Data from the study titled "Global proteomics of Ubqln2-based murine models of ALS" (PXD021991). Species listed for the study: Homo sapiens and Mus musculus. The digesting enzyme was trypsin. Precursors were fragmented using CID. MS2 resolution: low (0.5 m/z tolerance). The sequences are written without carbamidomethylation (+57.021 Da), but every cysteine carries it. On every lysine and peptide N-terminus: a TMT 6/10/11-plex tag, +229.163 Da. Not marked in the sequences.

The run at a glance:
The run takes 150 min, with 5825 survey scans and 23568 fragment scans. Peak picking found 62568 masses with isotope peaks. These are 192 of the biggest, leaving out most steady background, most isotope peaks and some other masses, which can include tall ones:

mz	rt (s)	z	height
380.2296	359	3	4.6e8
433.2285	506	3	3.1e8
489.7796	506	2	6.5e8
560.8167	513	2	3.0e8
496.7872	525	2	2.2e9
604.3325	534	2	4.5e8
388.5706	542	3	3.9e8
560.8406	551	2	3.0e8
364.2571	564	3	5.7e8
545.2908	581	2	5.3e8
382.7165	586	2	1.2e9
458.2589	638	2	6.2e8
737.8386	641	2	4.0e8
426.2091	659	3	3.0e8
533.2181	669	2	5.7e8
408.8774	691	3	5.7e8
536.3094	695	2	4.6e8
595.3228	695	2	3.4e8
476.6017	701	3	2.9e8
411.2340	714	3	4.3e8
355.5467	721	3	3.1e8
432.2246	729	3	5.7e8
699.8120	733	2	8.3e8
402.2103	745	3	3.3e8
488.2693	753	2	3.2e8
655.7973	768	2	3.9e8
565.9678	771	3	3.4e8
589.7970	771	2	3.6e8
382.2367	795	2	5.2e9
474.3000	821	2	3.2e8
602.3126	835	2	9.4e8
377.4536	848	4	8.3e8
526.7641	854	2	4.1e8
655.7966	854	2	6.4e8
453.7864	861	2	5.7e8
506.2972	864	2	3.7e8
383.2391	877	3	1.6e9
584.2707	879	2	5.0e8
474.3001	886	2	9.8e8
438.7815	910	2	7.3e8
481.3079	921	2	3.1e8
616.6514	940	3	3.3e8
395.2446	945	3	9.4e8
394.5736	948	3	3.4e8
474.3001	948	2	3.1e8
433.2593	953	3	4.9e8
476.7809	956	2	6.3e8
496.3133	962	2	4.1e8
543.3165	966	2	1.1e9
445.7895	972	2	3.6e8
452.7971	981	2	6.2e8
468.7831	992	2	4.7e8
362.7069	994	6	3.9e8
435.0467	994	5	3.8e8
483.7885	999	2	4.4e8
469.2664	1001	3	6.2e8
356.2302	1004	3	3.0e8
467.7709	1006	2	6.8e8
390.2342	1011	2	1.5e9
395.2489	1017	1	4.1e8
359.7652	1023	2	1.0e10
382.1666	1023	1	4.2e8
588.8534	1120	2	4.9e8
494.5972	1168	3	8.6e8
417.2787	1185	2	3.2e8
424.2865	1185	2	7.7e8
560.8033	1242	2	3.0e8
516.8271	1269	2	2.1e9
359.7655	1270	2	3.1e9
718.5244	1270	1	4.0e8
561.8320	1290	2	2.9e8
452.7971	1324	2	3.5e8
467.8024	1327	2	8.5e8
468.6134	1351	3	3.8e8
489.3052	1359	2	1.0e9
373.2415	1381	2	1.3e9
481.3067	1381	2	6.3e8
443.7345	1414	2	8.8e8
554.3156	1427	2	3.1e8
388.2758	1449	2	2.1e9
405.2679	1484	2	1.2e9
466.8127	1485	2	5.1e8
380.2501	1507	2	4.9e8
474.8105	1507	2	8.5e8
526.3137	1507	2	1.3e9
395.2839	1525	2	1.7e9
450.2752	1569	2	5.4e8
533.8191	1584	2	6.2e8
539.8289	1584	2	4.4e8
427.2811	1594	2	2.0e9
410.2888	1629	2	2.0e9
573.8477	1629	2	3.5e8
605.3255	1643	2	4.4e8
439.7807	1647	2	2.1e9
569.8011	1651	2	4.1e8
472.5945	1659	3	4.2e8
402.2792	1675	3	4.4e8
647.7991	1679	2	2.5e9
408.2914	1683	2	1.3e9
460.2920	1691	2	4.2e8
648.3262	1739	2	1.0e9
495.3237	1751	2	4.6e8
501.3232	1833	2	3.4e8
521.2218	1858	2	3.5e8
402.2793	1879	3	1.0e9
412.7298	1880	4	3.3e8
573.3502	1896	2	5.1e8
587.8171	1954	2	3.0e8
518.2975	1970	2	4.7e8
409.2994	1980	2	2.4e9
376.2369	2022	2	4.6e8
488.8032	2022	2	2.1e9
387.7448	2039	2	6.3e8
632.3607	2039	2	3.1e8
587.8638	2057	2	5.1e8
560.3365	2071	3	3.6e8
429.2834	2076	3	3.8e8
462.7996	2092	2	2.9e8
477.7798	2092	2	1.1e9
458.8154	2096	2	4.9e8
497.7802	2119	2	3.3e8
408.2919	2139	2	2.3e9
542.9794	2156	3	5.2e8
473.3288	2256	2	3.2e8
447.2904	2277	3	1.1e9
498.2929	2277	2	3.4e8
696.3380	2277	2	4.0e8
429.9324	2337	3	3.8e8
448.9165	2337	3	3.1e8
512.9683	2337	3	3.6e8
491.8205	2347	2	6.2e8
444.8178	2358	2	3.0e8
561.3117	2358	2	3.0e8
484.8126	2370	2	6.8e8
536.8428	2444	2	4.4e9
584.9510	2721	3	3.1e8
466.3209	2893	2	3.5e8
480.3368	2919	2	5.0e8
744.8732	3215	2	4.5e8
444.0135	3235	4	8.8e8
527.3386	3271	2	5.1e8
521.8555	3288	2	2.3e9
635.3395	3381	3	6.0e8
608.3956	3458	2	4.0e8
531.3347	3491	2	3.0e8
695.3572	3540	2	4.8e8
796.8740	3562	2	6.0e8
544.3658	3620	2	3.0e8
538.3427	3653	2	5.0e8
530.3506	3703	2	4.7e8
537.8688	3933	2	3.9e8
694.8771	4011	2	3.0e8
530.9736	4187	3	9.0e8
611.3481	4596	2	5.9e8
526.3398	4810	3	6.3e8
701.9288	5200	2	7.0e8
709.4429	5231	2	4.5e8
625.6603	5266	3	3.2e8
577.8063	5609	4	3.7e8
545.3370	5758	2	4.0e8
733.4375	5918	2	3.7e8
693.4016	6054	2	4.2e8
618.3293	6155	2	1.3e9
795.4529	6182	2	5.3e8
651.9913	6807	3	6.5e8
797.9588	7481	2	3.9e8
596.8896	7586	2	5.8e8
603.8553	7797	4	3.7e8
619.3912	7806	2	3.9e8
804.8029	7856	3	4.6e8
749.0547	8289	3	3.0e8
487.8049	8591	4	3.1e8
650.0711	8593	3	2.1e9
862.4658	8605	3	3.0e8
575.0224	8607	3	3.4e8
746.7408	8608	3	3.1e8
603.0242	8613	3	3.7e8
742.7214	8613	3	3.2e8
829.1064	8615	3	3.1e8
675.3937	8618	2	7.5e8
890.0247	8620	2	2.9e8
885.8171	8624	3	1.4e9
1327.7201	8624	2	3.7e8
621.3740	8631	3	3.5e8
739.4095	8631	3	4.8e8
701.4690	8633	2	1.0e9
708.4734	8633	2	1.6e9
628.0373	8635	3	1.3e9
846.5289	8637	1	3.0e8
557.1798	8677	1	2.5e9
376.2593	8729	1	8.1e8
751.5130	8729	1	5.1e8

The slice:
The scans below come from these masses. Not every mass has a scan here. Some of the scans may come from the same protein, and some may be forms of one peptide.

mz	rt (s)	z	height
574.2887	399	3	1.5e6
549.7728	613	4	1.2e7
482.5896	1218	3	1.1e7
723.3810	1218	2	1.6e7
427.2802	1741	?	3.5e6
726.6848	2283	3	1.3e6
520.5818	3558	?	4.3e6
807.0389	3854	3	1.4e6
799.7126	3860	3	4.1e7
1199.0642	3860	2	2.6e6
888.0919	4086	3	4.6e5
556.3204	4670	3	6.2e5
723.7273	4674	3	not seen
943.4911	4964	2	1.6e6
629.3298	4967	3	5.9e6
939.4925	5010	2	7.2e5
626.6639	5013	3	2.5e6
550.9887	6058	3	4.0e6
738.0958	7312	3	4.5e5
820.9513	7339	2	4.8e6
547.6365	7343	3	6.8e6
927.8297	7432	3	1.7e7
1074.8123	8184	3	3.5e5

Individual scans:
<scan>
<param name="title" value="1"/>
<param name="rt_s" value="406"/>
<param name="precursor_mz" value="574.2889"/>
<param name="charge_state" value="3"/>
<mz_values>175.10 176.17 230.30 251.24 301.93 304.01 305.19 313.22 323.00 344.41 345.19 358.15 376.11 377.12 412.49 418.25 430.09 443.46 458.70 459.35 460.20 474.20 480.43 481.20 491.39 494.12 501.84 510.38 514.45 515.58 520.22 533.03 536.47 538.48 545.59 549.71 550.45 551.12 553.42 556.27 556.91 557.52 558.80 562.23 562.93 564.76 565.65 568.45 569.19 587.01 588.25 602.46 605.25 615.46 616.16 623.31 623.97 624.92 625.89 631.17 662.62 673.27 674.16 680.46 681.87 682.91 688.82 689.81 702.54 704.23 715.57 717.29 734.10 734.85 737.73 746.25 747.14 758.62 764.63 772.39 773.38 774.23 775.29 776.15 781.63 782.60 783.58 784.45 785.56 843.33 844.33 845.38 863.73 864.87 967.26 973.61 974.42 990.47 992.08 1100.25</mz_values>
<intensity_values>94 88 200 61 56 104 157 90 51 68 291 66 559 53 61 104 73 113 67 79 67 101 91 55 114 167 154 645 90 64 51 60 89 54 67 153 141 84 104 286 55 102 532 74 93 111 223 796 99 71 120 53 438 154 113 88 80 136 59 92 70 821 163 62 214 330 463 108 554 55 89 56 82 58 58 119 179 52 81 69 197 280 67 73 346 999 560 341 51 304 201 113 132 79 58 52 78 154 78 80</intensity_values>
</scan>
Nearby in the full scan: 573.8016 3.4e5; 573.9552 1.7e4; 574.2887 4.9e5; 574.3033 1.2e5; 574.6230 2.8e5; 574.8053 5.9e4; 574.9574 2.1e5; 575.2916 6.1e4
Peaks accounted for: [(673.27, "b9++"), (568.45, "precursor-H2O+++"), (510.38, "y6++"), (376.11, "y1"), (558.80, "b7++"), (688.82, "y9++"), (605.25, "y3"), (345.19, "b1"), (494.12, "b6++"), (549.71, "b7-H2O++"), (588.25, "y3-NH3"), (491.39, "y2"), (616.16, "b8++"), (474.20, "y2-NH3"), (569.19, "b3-H2O"), (459.35, "b2"), (717.29, "y4-NH3"), (377.12, "y1 isotope")]
Call: DNQDREENDK, 99%
Protein: Eukaryotic translation initiation factor 3 subunit A (Eif3a, P23116)

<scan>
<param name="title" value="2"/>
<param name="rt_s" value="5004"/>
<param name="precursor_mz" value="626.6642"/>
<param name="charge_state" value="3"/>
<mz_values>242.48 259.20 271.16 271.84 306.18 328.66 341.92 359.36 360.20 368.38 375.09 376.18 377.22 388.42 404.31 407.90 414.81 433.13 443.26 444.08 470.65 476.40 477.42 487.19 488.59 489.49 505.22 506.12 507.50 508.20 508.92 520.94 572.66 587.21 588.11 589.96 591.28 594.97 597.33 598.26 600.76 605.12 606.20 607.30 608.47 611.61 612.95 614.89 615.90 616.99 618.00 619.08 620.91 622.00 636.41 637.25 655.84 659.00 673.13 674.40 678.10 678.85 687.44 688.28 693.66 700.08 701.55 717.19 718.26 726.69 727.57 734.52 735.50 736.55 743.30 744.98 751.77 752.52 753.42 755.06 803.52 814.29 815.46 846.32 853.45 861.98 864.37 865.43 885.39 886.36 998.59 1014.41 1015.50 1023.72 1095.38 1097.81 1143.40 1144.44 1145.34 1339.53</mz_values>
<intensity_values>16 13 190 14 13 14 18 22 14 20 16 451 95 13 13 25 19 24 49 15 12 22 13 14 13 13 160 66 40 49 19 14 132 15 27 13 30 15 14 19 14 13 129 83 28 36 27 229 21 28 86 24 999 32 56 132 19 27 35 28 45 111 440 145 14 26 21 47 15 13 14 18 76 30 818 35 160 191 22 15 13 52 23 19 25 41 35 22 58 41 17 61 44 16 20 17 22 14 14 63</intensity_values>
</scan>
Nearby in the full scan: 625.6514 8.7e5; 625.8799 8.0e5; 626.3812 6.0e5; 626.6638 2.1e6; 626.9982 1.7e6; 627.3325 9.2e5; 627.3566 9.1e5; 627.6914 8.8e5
Peaks accounted for: [(620.91, "precursor-H2O+++"), (743.30, "b11-H2O++"), (376.18, "y1"), (687.44, "b10++"), (751.77, "b11++"), (505.22, "y2"), (572.66, "b8++"), (637.25, "b9++ or y9-H2O++"), (606.20, "y3"), (377.22, "y1 isotope"), (506.12, "y2 isotope"), (1014.41, "b7"), (885.39, "b6"), (814.29, "b5"), (443.26, "b6++"), (1015.50, "b7 isotope"), (886.36, "b6 isotope"), (864.37, "y5"), (815.46, "b5 isotope"), (1143.40, "b8"), (865.43, "y5 isotope"), (1144.44, "b8 isotope")]
Call: DLEINAEEETEK, 99%
Protein: 480-kDa ankyrinG (Ank3, W6PPR4)

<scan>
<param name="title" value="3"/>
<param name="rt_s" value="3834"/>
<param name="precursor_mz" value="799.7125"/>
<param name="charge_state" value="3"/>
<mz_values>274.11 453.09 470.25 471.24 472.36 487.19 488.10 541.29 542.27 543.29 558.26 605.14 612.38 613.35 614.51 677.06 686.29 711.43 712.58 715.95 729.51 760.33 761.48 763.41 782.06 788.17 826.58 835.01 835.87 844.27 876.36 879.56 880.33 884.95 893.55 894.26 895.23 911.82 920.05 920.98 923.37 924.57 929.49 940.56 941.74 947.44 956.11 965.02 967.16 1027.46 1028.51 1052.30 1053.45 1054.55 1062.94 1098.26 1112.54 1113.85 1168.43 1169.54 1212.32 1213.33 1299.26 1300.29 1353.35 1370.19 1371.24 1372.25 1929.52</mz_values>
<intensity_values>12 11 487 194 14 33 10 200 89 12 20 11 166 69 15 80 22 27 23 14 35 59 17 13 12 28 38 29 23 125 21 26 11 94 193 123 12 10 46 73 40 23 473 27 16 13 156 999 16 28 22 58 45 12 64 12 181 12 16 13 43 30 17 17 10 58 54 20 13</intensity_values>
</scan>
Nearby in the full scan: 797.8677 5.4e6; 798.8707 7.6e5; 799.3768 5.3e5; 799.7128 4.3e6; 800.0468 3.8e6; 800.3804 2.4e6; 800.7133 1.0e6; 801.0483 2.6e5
Peaks accounted for: [(470.25, "y4"), (541.29, "y5"), (471.24, "y4 isotope"), (893.55, "b14++"), (612.38, "y6"), (956.11, "y18++"), (844.27, "b13++"), (542.27, "y5 isotope"), (677.06, "b10-H2O++"), (1062.94, "b18++"), (760.33, "b5"), (1052.30, "b7"), (920.05, "b15-H2O++"), (1212.32, "b8"), (923.37, "b6"), (826.58, "y8"), (487.19, "b2"), (1213.33, "b8 isotope"), (835.01, "b13-H2O++"), (1027.46, "y10"), (711.43, "y7"), (940.56, "y9"), (1028.51, "y10 isotope"), (761.48, "b5 isotope"), (941.74, "y9 isotope"), (274.11, "y2"), (488.10, "b2 isotope")]
Call: EQSGEYECSASNDVAAPVVR, 99%
Protein: Neurotrimin (Ntm, Q99PJ0)

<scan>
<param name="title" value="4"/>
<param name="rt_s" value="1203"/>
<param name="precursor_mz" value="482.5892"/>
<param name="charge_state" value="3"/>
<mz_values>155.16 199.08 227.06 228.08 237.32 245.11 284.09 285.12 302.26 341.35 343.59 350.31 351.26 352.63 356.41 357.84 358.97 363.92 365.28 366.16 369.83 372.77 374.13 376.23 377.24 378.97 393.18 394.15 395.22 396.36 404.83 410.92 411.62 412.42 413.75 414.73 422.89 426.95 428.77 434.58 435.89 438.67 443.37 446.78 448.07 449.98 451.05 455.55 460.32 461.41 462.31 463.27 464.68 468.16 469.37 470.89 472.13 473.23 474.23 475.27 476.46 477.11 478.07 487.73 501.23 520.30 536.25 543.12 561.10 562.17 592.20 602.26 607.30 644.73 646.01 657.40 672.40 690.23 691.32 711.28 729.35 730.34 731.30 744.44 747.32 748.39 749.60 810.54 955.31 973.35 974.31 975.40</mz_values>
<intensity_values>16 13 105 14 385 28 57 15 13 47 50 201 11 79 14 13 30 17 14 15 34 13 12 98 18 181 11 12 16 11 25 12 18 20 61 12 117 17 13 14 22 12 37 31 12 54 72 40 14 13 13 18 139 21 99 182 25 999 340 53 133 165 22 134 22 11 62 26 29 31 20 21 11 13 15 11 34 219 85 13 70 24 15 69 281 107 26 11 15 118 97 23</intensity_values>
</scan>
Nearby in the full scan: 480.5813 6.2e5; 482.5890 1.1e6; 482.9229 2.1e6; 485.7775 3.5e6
Peaks accounted for: [(473.23, "y2"), (237.32, "y2++"), (747.32, "b5"), (690.23, "b4"), (350.31, "y4++"), (378.97, "y5++"), (476.46, "precursor-H2O+++"), (973.35, "b7"), (422.89, "b6++"), (748.39, "b5 isotope"), (376.23, "y1"), (691.32, "b4 isotope"), (729.35, "b5-H2O"), (413.75, "b6-H2O++"), (443.37, "y6++"), (561.10, "b3"), (543.12, "b3-H2O"), (730.34, "b5-H2O isotope"), (602.26, "y3"), (377.24, "y1 isotope")]
Call: EDSEGPEPK, 99%
Protein: ADP-ribose glycohydrolase MACROD2 (Macrod2, Q3UYG8)

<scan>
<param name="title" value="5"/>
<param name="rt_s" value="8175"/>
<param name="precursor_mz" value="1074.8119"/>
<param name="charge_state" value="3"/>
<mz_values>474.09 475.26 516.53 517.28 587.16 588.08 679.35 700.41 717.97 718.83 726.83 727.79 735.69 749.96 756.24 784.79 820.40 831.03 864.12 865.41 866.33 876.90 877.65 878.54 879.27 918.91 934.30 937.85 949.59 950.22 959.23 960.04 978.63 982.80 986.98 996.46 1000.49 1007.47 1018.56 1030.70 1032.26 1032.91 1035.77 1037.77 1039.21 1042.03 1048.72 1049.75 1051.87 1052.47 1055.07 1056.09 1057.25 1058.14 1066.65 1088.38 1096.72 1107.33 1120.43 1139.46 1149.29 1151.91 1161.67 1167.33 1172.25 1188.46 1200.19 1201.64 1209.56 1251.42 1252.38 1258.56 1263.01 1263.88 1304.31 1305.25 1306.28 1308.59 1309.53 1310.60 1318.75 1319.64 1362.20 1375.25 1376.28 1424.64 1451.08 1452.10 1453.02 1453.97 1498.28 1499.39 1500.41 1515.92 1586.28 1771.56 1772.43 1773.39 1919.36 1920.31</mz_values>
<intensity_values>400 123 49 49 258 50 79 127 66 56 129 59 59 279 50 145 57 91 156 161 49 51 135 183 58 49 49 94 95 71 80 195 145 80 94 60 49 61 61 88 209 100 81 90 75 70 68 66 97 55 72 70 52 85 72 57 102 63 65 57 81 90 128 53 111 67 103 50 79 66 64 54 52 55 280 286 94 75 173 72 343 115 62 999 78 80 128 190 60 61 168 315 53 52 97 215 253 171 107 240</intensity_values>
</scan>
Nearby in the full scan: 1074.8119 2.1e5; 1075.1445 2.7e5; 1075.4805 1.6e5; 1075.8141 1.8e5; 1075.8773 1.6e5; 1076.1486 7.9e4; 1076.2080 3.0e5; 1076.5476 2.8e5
Peaks accounted for: [(1375.25, "y23++ or b21++"), (474.09, "y4 or b2"), (1318.75, "b20++"), (1305.25, "y11 isotope"), (1304.31, "y11"), (587.16, "y5"), (1772.43, "b13 isotope"), (1771.56, "b13"), (960.04, "b14++"), (1309.53, "b20-H2O++"), (700.41, "b10++ or b4"), (588.08, "y5 isotope")]
Call: DEPEPNACEQVSWFPECTTEIPDSR, 90%
Protein: Cap-specific mRNA (nucleoside-2'-O-)-methyltransferase 1 (Cmtr1, Q9DBC3)

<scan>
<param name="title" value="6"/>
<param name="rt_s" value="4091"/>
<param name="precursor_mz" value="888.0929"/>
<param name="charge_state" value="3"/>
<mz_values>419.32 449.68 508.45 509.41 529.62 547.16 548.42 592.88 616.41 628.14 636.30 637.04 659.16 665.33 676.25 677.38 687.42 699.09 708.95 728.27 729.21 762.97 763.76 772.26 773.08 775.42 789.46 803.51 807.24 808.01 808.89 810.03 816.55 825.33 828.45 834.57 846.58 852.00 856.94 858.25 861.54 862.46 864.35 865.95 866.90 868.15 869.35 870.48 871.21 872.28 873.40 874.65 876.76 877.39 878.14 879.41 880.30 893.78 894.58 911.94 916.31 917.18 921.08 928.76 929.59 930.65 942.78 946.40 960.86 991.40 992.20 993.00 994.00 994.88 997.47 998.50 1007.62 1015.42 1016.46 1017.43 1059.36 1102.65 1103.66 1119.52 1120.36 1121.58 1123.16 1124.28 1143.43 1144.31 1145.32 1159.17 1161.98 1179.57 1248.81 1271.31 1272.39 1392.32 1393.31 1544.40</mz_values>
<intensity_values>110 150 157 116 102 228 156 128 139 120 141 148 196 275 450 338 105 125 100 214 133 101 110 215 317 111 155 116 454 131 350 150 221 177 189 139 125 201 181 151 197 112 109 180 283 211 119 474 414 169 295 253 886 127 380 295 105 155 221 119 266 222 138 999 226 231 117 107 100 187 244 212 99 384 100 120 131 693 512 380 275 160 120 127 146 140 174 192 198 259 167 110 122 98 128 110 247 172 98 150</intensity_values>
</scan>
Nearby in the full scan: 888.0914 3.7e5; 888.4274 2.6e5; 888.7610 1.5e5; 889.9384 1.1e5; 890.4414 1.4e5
Peaks accounted for: [(928.76, "b17++"), (1015.42, "b8"), (1016.46, "b8 isotope"), (807.24, "y6"), (676.25, "y5"), (878.14, "y7"), (916.31, "b7"), (547.16, "y4"), (772.26, "b14++"), (1143.43, "b9"), (991.40, "y8"), (1123.16, "b20++"), (1119.52, "y9"), (997.47, "b8-H2O")]
Call: EQGAETAVQQGSGAQLAMEEENR, 90%
Protein: R3H and coiled-coil domain-containing protein 1 (R3hcc1, Q8BSI6)

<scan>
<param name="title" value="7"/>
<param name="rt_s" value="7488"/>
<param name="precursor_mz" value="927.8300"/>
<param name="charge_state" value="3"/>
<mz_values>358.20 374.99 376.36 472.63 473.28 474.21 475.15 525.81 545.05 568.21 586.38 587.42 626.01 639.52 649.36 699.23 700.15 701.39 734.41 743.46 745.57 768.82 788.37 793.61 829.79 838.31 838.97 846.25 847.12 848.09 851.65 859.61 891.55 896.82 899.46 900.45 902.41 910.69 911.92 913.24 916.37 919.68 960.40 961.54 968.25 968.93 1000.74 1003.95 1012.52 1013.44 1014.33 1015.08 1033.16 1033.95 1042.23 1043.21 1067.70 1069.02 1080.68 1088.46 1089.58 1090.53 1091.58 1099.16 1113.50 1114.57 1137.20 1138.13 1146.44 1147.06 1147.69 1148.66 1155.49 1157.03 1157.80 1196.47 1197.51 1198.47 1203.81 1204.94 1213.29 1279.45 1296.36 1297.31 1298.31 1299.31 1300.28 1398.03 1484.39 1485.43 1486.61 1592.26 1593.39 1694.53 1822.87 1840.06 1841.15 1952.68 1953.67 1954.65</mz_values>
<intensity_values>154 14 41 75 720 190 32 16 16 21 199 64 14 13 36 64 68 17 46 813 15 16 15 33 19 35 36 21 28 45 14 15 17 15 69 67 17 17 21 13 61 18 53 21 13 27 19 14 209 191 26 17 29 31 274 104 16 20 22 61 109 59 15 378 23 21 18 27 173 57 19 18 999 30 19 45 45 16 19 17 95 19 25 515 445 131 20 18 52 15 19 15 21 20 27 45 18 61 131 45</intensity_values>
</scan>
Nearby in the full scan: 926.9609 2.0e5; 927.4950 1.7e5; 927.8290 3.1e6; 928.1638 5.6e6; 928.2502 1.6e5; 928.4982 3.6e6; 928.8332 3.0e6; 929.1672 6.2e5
Peaks accounted for: [(1155.49, "b19++"), (473.28, "y2"), (1042.23, "b17++"), (586.38, "y3"), (474.21, "y2 isotope"), (1146.44, "b19-H2O++ or b19-NH3++"), (358.20, "b1"), (1089.58, "b18-H2O++"), (587.42, "y3 isotope"), (1196.47, "b9"), (376.36, "y1"), (649.36, "b4"), (838.31, "b14-H2O++"), (793.61, "y12++")]
Call: QPPPDSSEETPPTTQNFIIPK, 99%
Protein: Serine/threonine-protein phosphatase 2A activator (Ptpa, P58389)

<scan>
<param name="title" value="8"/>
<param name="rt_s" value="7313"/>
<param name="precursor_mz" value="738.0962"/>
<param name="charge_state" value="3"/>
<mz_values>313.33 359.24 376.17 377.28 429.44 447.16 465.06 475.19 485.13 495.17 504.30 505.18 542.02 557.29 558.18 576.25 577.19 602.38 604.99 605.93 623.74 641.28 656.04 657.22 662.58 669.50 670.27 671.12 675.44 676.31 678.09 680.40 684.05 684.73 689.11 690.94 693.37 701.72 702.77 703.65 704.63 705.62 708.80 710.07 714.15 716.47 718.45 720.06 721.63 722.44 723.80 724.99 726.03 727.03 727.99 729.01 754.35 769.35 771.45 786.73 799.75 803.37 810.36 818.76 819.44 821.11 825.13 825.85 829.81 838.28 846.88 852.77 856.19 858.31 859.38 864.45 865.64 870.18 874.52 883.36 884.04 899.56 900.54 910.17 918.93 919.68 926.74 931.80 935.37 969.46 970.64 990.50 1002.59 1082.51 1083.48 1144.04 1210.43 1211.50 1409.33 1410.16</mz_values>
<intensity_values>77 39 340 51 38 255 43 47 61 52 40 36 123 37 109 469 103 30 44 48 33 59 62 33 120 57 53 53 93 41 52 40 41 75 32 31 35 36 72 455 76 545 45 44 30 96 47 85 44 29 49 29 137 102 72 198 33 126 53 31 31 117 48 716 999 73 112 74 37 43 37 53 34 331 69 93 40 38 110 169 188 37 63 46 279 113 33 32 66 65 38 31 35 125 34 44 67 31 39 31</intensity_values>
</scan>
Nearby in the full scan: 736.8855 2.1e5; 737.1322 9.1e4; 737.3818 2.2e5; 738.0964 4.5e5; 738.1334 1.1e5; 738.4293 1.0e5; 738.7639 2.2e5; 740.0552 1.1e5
Peaks accounted for: [(819.44, "b12++"), (705.62, "b10++"), (576.25, "y3"), (376.17, "y1"), (918.93, "b14++ or y14-H2O++"), (447.16, "y2"), (883.36, "b13++"), (769.35, "b11++"), (1082.51, "b7"), (542.02, "b7++"), (803.37, "y5"), (874.52, "y6"), (558.18, "y3-H2O"), (577.19, "y3 isotope"), (675.44, "y4"), (864.45, "y13++"), (969.46, "b6"), (377.28, "y1 isotope"), (676.31, "y4 isotope"), (970.64, "b6 isotope"), (1002.59, "y7"), (1083.48, "b7 isotope")]
Call: QQEIQLLQQAQVEAK, 99%
Protein: RIMS-binding protein 2 (Rimbp2, Q80U40)

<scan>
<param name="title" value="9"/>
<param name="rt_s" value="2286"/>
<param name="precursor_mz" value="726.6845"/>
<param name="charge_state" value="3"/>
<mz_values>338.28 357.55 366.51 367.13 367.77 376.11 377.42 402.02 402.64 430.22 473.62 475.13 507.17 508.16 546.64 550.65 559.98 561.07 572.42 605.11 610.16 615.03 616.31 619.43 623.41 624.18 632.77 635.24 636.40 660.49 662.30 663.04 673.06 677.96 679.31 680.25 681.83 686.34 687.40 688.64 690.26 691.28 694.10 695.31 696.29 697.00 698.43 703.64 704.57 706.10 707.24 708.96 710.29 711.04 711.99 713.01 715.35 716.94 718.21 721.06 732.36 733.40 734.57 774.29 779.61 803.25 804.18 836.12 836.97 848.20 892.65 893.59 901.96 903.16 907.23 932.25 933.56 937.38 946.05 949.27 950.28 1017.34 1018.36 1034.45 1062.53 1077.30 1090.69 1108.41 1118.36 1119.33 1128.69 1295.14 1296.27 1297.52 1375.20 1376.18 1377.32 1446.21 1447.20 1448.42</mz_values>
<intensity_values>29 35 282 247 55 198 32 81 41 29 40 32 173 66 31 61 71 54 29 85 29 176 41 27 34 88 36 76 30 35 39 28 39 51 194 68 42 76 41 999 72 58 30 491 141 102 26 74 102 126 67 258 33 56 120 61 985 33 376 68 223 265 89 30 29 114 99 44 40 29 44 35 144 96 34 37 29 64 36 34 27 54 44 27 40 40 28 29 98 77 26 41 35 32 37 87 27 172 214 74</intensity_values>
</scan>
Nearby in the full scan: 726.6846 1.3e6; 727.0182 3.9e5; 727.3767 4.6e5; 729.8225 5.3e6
Peaks accounted for: [(688.64, "b10++"), (366.51, "y4++"), (732.36, "y4"), (376.11, "y1"), (679.31, "b10-H2O++"), (507.17, "y2"), (901.96, "b14++"), (803.25, "y5"), (1118.36, "b8"), (624.18, "b9++"), (402.02, "y5++"), (1119.33, "b8 isotope"), (635.24, "y3"), (508.16, "y2 isotope"), (1017.34, "b7"), (1018.36, "b7 isotope"), (932.25, "y6"), (774.29, "b5"), (636.40, "y3 isotope")]
Call: GQN(deam)DEENTQEAPQMK, 75%; else GQ(deam)NDEENTQEAPQMK, 15%
Too few site-determining ions to place the modification firmly.
Protein: ADP-ribose glycohydrolase MACROD2 (Macrod2, Q3UYG8)

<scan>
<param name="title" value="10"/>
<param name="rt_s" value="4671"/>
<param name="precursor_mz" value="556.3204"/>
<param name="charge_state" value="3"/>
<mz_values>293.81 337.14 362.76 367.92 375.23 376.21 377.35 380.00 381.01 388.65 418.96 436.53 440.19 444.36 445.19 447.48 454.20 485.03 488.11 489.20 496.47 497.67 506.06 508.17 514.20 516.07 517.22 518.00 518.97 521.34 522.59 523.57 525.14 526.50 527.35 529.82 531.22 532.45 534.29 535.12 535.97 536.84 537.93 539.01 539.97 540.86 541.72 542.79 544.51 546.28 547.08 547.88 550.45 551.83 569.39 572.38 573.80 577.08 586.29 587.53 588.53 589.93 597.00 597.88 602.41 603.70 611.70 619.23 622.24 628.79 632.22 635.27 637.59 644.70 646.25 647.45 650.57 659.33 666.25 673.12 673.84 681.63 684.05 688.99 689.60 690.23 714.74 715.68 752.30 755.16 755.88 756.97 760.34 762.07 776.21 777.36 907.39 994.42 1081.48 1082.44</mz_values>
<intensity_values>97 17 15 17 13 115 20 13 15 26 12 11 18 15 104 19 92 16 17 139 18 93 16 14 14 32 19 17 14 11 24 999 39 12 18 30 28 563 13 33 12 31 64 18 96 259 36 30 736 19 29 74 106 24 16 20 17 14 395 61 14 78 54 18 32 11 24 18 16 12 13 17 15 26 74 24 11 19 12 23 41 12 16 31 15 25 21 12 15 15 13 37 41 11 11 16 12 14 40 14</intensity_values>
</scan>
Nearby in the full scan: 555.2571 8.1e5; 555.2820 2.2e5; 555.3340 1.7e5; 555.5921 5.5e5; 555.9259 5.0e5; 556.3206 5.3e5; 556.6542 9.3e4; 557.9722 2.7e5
Peaks accounted for: [(532.45, "b9-H2O++"), (586.29, "y3"), (489.20, "y2"), (376.21, "y1"), (550.45, "precursor-H2O+++"), (445.19, "b7-H2O++"), (293.81, "y3++"), (497.67, "b8++"), (454.20, "b7++"), (589.93, "b10++"), (646.25, "b11++"), (760.34, "y5"), (1081.48, "b9"), (531.22, "b3-H2O"), (377.35, "y1 isotope"), (1082.44, "b9 isotope")]
Call: ATM(ox)ASSLSSPLK, 98%
Protein: 480-kDa ankyrinG (Ank3, W6PPR4)

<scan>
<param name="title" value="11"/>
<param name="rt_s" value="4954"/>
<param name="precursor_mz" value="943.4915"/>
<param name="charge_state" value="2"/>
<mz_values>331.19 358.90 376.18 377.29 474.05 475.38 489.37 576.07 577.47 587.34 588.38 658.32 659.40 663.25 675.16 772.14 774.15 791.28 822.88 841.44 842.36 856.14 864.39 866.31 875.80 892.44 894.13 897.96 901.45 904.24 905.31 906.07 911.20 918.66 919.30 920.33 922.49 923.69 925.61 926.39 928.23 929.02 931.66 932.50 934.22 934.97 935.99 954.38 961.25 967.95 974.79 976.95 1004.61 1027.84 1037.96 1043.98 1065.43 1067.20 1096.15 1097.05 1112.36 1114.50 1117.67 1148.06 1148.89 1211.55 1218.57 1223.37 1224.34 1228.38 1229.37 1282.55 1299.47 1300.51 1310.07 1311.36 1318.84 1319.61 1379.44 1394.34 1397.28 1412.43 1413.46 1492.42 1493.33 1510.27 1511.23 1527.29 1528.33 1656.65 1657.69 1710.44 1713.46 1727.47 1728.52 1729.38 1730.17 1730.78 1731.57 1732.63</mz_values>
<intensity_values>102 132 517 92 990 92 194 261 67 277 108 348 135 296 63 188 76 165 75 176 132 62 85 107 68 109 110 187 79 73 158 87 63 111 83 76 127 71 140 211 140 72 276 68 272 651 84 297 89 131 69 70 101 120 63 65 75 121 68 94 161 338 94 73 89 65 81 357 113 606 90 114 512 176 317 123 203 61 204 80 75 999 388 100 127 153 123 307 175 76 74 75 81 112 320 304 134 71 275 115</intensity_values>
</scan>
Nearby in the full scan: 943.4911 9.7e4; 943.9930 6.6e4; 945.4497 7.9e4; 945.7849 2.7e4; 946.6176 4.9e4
Peaks accounted for: [(1412.43, "y10"), (474.05, "b2"), (1228.38, "y8"), (376.18, "y1"), (1299.47, "y9"), (1413.46, "y10 isotope"), (1223.37, "b8"), (658.32, "b4"), (1114.50, "y7"), (1527.29, "y11"), (954.38, "y6"), (663.25, "y4"), (587.34, "b3"), (934.22, "precursor-H2O++"), (576.07, "y3"), (1379.44, "b10-H2O"), (489.37, "y2"), (772.14, "b5"), (1300.51, "y9 isotope"), (1528.33, "y11 isotope"), (791.28, "y5"), (659.40, "b4 isotope"), (358.90, "b1"), (1282.55, "y9-NH3 or a9"), (1224.34, "b8 isotope"), (588.38, "b3 isotope"), (331.19, "a1"), (1492.42, "b11-H2O"), (377.29, "y1 isotope"), (1229.37, "y8 isotope"), (774.15, "y5-NH3"), (1397.28, "b10"), (904.24, "a6"), (1211.55, "y8-NH3")]
Call: EDLANCYQSSLK, 99%
Protein: ADP-ribose glycohydrolase MACROD2 (Macrod2, Q3UYG8)

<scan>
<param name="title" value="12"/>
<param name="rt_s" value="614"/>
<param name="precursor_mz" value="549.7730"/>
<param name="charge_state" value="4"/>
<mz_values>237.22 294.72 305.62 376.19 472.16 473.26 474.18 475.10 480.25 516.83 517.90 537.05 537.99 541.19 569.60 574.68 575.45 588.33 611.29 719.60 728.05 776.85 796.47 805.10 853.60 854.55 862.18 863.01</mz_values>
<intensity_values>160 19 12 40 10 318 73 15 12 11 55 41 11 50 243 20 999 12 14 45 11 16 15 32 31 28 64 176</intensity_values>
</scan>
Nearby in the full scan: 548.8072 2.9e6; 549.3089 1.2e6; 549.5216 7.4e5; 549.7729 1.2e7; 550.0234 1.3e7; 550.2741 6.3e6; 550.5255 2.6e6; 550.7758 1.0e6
Peaks accounted for: [(575.45, "y14+++ or b14+++"), (473.26, "y2 or b2"), (237.22, "y2++ or b2++"), (719.60, "b11++"), (376.19, "y1"), (805.10, "b13++")]
Call: ENHAGRPDDSENGDPK, 99%
Protein: 480-kDa ankyrinG (Ank3, W6PPR4)

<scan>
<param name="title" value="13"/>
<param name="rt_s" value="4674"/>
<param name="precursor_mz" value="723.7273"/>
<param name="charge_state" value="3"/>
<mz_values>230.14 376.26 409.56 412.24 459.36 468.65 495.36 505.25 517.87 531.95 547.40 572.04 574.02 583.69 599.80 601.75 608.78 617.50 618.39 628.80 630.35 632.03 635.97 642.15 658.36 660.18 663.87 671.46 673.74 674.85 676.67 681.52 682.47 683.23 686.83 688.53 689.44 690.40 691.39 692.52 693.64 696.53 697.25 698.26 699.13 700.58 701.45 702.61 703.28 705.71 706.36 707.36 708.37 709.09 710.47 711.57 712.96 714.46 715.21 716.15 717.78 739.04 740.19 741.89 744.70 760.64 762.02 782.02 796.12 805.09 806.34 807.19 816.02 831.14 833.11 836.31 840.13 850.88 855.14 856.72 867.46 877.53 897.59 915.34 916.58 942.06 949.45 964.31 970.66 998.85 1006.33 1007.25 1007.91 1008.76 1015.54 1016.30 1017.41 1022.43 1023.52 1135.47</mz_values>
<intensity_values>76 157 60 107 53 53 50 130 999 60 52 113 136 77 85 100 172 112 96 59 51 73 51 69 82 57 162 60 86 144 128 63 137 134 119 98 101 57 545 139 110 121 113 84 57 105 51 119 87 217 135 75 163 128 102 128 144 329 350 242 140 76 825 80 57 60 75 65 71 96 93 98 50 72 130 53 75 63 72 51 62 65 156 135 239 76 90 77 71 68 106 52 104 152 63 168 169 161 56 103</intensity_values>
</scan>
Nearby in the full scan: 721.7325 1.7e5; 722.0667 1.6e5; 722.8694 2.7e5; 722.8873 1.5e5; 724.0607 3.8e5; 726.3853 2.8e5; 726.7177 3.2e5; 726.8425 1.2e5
Peaks accounted for: [(517.87, "b6++"), (740.19, "b10++"), (691.39, "y3"), (714.46, "b3-NH3"), (1022.43, "y6"), (376.26, "y1"), (897.59, "b12++"), (717.78, "precursor-H2O+++"), (692.52, "y3 isotope"), (682.47, "b9++"), (505.25, "y2"), (833.11, "b11++"), (676.67, "y9++"), (1135.47, "y7"), (806.34, "y4"), (1023.52, "y6 isotope")]
Call: KGSSTDISEDWEK, 99%
Protein: BSD domain-containing protein 1 (Bsdc1, Q80Y55)

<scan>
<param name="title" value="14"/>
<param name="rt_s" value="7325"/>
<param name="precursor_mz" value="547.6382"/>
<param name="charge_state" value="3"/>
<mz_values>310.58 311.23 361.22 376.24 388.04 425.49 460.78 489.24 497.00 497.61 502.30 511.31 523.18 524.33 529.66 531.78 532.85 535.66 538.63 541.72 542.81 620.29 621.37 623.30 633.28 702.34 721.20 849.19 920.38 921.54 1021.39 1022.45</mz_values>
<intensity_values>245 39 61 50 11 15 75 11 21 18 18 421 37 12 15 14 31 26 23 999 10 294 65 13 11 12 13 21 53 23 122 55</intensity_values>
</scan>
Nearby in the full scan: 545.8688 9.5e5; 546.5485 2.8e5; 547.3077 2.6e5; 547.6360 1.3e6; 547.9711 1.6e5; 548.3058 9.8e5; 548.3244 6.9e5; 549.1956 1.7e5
Peaks accounted for: [(541.72, "precursor-H2O+++"), (511.31, "b7++"), (620.29, "y3"), (310.58, "y3++"), (1021.39, "b7"), (460.78, "b6++"), (621.37, "y3 isotope"), (361.22, "y4++"), (1022.45, "b7 isotope"), (920.38, "b6"), (376.24, "y1"), (523.18, "y2"), (921.54, "b6 isotope"), (849.19, "b5"), (524.33, "y2 isotope")]
Call: VDEEFATPFK, 98%
Protein: 480-kDa ankyrinG (Ank3, W6PPR4)

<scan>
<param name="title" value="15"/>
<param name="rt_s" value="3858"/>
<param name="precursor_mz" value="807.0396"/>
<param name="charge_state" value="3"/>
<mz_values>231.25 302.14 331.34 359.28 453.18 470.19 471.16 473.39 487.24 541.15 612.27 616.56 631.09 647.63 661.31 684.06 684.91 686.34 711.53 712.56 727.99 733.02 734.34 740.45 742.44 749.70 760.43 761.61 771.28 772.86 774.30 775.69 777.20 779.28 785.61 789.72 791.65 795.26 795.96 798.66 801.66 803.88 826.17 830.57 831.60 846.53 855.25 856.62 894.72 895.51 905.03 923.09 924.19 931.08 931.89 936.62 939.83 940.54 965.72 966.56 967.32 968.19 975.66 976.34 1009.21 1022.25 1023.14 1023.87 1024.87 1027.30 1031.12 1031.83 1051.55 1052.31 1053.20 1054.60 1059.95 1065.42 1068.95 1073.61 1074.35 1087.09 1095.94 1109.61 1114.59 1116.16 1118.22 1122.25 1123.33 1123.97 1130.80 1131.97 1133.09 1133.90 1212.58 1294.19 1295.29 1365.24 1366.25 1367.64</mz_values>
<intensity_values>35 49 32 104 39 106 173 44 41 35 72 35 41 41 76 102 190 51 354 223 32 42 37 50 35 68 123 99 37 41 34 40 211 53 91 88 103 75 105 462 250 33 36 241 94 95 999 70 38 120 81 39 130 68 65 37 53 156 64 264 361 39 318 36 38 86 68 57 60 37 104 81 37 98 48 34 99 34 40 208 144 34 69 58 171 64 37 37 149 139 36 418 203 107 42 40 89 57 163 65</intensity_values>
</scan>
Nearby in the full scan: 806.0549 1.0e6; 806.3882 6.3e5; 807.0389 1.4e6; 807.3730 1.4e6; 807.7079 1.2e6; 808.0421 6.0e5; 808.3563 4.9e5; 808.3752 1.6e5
Peaks accounted for: none made
Call: not identified

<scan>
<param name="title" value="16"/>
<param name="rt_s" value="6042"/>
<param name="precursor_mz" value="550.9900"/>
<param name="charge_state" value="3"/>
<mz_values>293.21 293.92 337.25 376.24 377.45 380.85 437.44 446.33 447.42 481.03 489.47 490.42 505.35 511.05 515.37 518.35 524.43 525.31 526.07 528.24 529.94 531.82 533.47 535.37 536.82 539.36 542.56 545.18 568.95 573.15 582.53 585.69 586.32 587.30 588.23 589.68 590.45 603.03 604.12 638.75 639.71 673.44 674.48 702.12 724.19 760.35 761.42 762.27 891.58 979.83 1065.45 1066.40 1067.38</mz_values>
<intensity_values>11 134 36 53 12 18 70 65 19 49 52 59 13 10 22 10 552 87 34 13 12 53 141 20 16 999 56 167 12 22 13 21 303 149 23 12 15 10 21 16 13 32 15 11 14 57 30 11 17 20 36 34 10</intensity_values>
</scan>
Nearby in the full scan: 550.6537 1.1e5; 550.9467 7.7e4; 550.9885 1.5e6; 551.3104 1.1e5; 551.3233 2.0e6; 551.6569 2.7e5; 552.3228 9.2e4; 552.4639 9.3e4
Against scan 10, the neutral mass is about 15.99 Da lighter. The peaks in common include scan 10's y1, y2, y3 and y3++. Shifted by that mass, divided by the ion's charge: that scan's b7++ to 446.33, b9 to 1065.45.
Peaks accounted for: [(524.43, "y8++"), (586.32, "y3"), (545.18, "precursor-H2O+++"), (587.30, "y3 isotope"), (533.47, "b9++"), (293.92, "y3++"), (446.33, "b7++"), (376.24, "y1"), (489.47, "y2"), (337.25, "y4++"), (1065.45, "b9"), (673.44, "y4"), (604.12, "b4"), (674.48, "y4 isotope")]
Call: ATMASSLSSPLK, 99%
Protein: 480-kDa ankyrinG (Ank3, W6PPR4)

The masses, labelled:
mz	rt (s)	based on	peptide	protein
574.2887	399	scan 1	DNQDREENDK	Eif3a
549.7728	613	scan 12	ENHAGRPDDSENGDPK	Ank3
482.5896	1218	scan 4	EDSEGPEPK	Macrod2
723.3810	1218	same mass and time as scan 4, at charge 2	EDSEGPEPK	Macrod2
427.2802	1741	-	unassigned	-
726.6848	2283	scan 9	GQN(deam)DEENTQEAPQMK (site uncertain)	Macrod2
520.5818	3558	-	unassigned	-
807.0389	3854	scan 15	unassigned	-
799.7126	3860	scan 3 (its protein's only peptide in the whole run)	EQSGEYECSASNDVAAPVVR	Ntm (rests on one peptide)
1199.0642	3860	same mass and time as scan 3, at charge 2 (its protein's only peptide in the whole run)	EQSGEYECSASNDVAAPVVR	Ntm (rests on one peptide)
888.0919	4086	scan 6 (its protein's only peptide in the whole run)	EQGAETAVQQGSGAQLAMEEENR	R3hcc1 (rests on one peptide)
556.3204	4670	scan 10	ATM(ox)ASSLSSPLK	Ank3
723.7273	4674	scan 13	KGSSTDISEDWEK	Bsdc1
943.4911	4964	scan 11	EDLANCYQSSLK	Macrod2
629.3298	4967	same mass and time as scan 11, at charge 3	EDLANCYQSSLK	Macrod2
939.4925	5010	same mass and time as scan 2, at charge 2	DLEINAEEETEK	Ank3
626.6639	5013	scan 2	DLEINAEEETEK	Ank3
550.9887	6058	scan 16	ATMASSLSSPLK	Ank3
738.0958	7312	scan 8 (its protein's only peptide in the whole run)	QQEIQLLQQAQVEAK	Rimbp2 (rests on one peptide)
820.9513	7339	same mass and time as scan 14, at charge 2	VDEEFATPFK	Ank3
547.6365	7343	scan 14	VDEEFATPFK	Ank3
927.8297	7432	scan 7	QPPPDSSEETPPTTQNFIIPK	Ptpa
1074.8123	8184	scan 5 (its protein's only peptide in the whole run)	DEPEPNACEQVSWFPECTTEIPDSR	Cmtr1 (rests on one peptide)

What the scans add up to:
- Scans 2, 10, 12, 14 and 16: 4 peptides of 480-kDa ankyrinG (Ank3, W6PPR4). These scans cover residues 13-24, 1693-1704, 2869-2884 and 3497-3506 of its 4332 residues.
- Scans 4, 9 and 11: 3 peptides of ADP-ribose glycohydrolase MACROD2 (Macrod2, Q3UYG8). These scans cover residues 51-65, 159-170 and 255-263 of its 475 residues.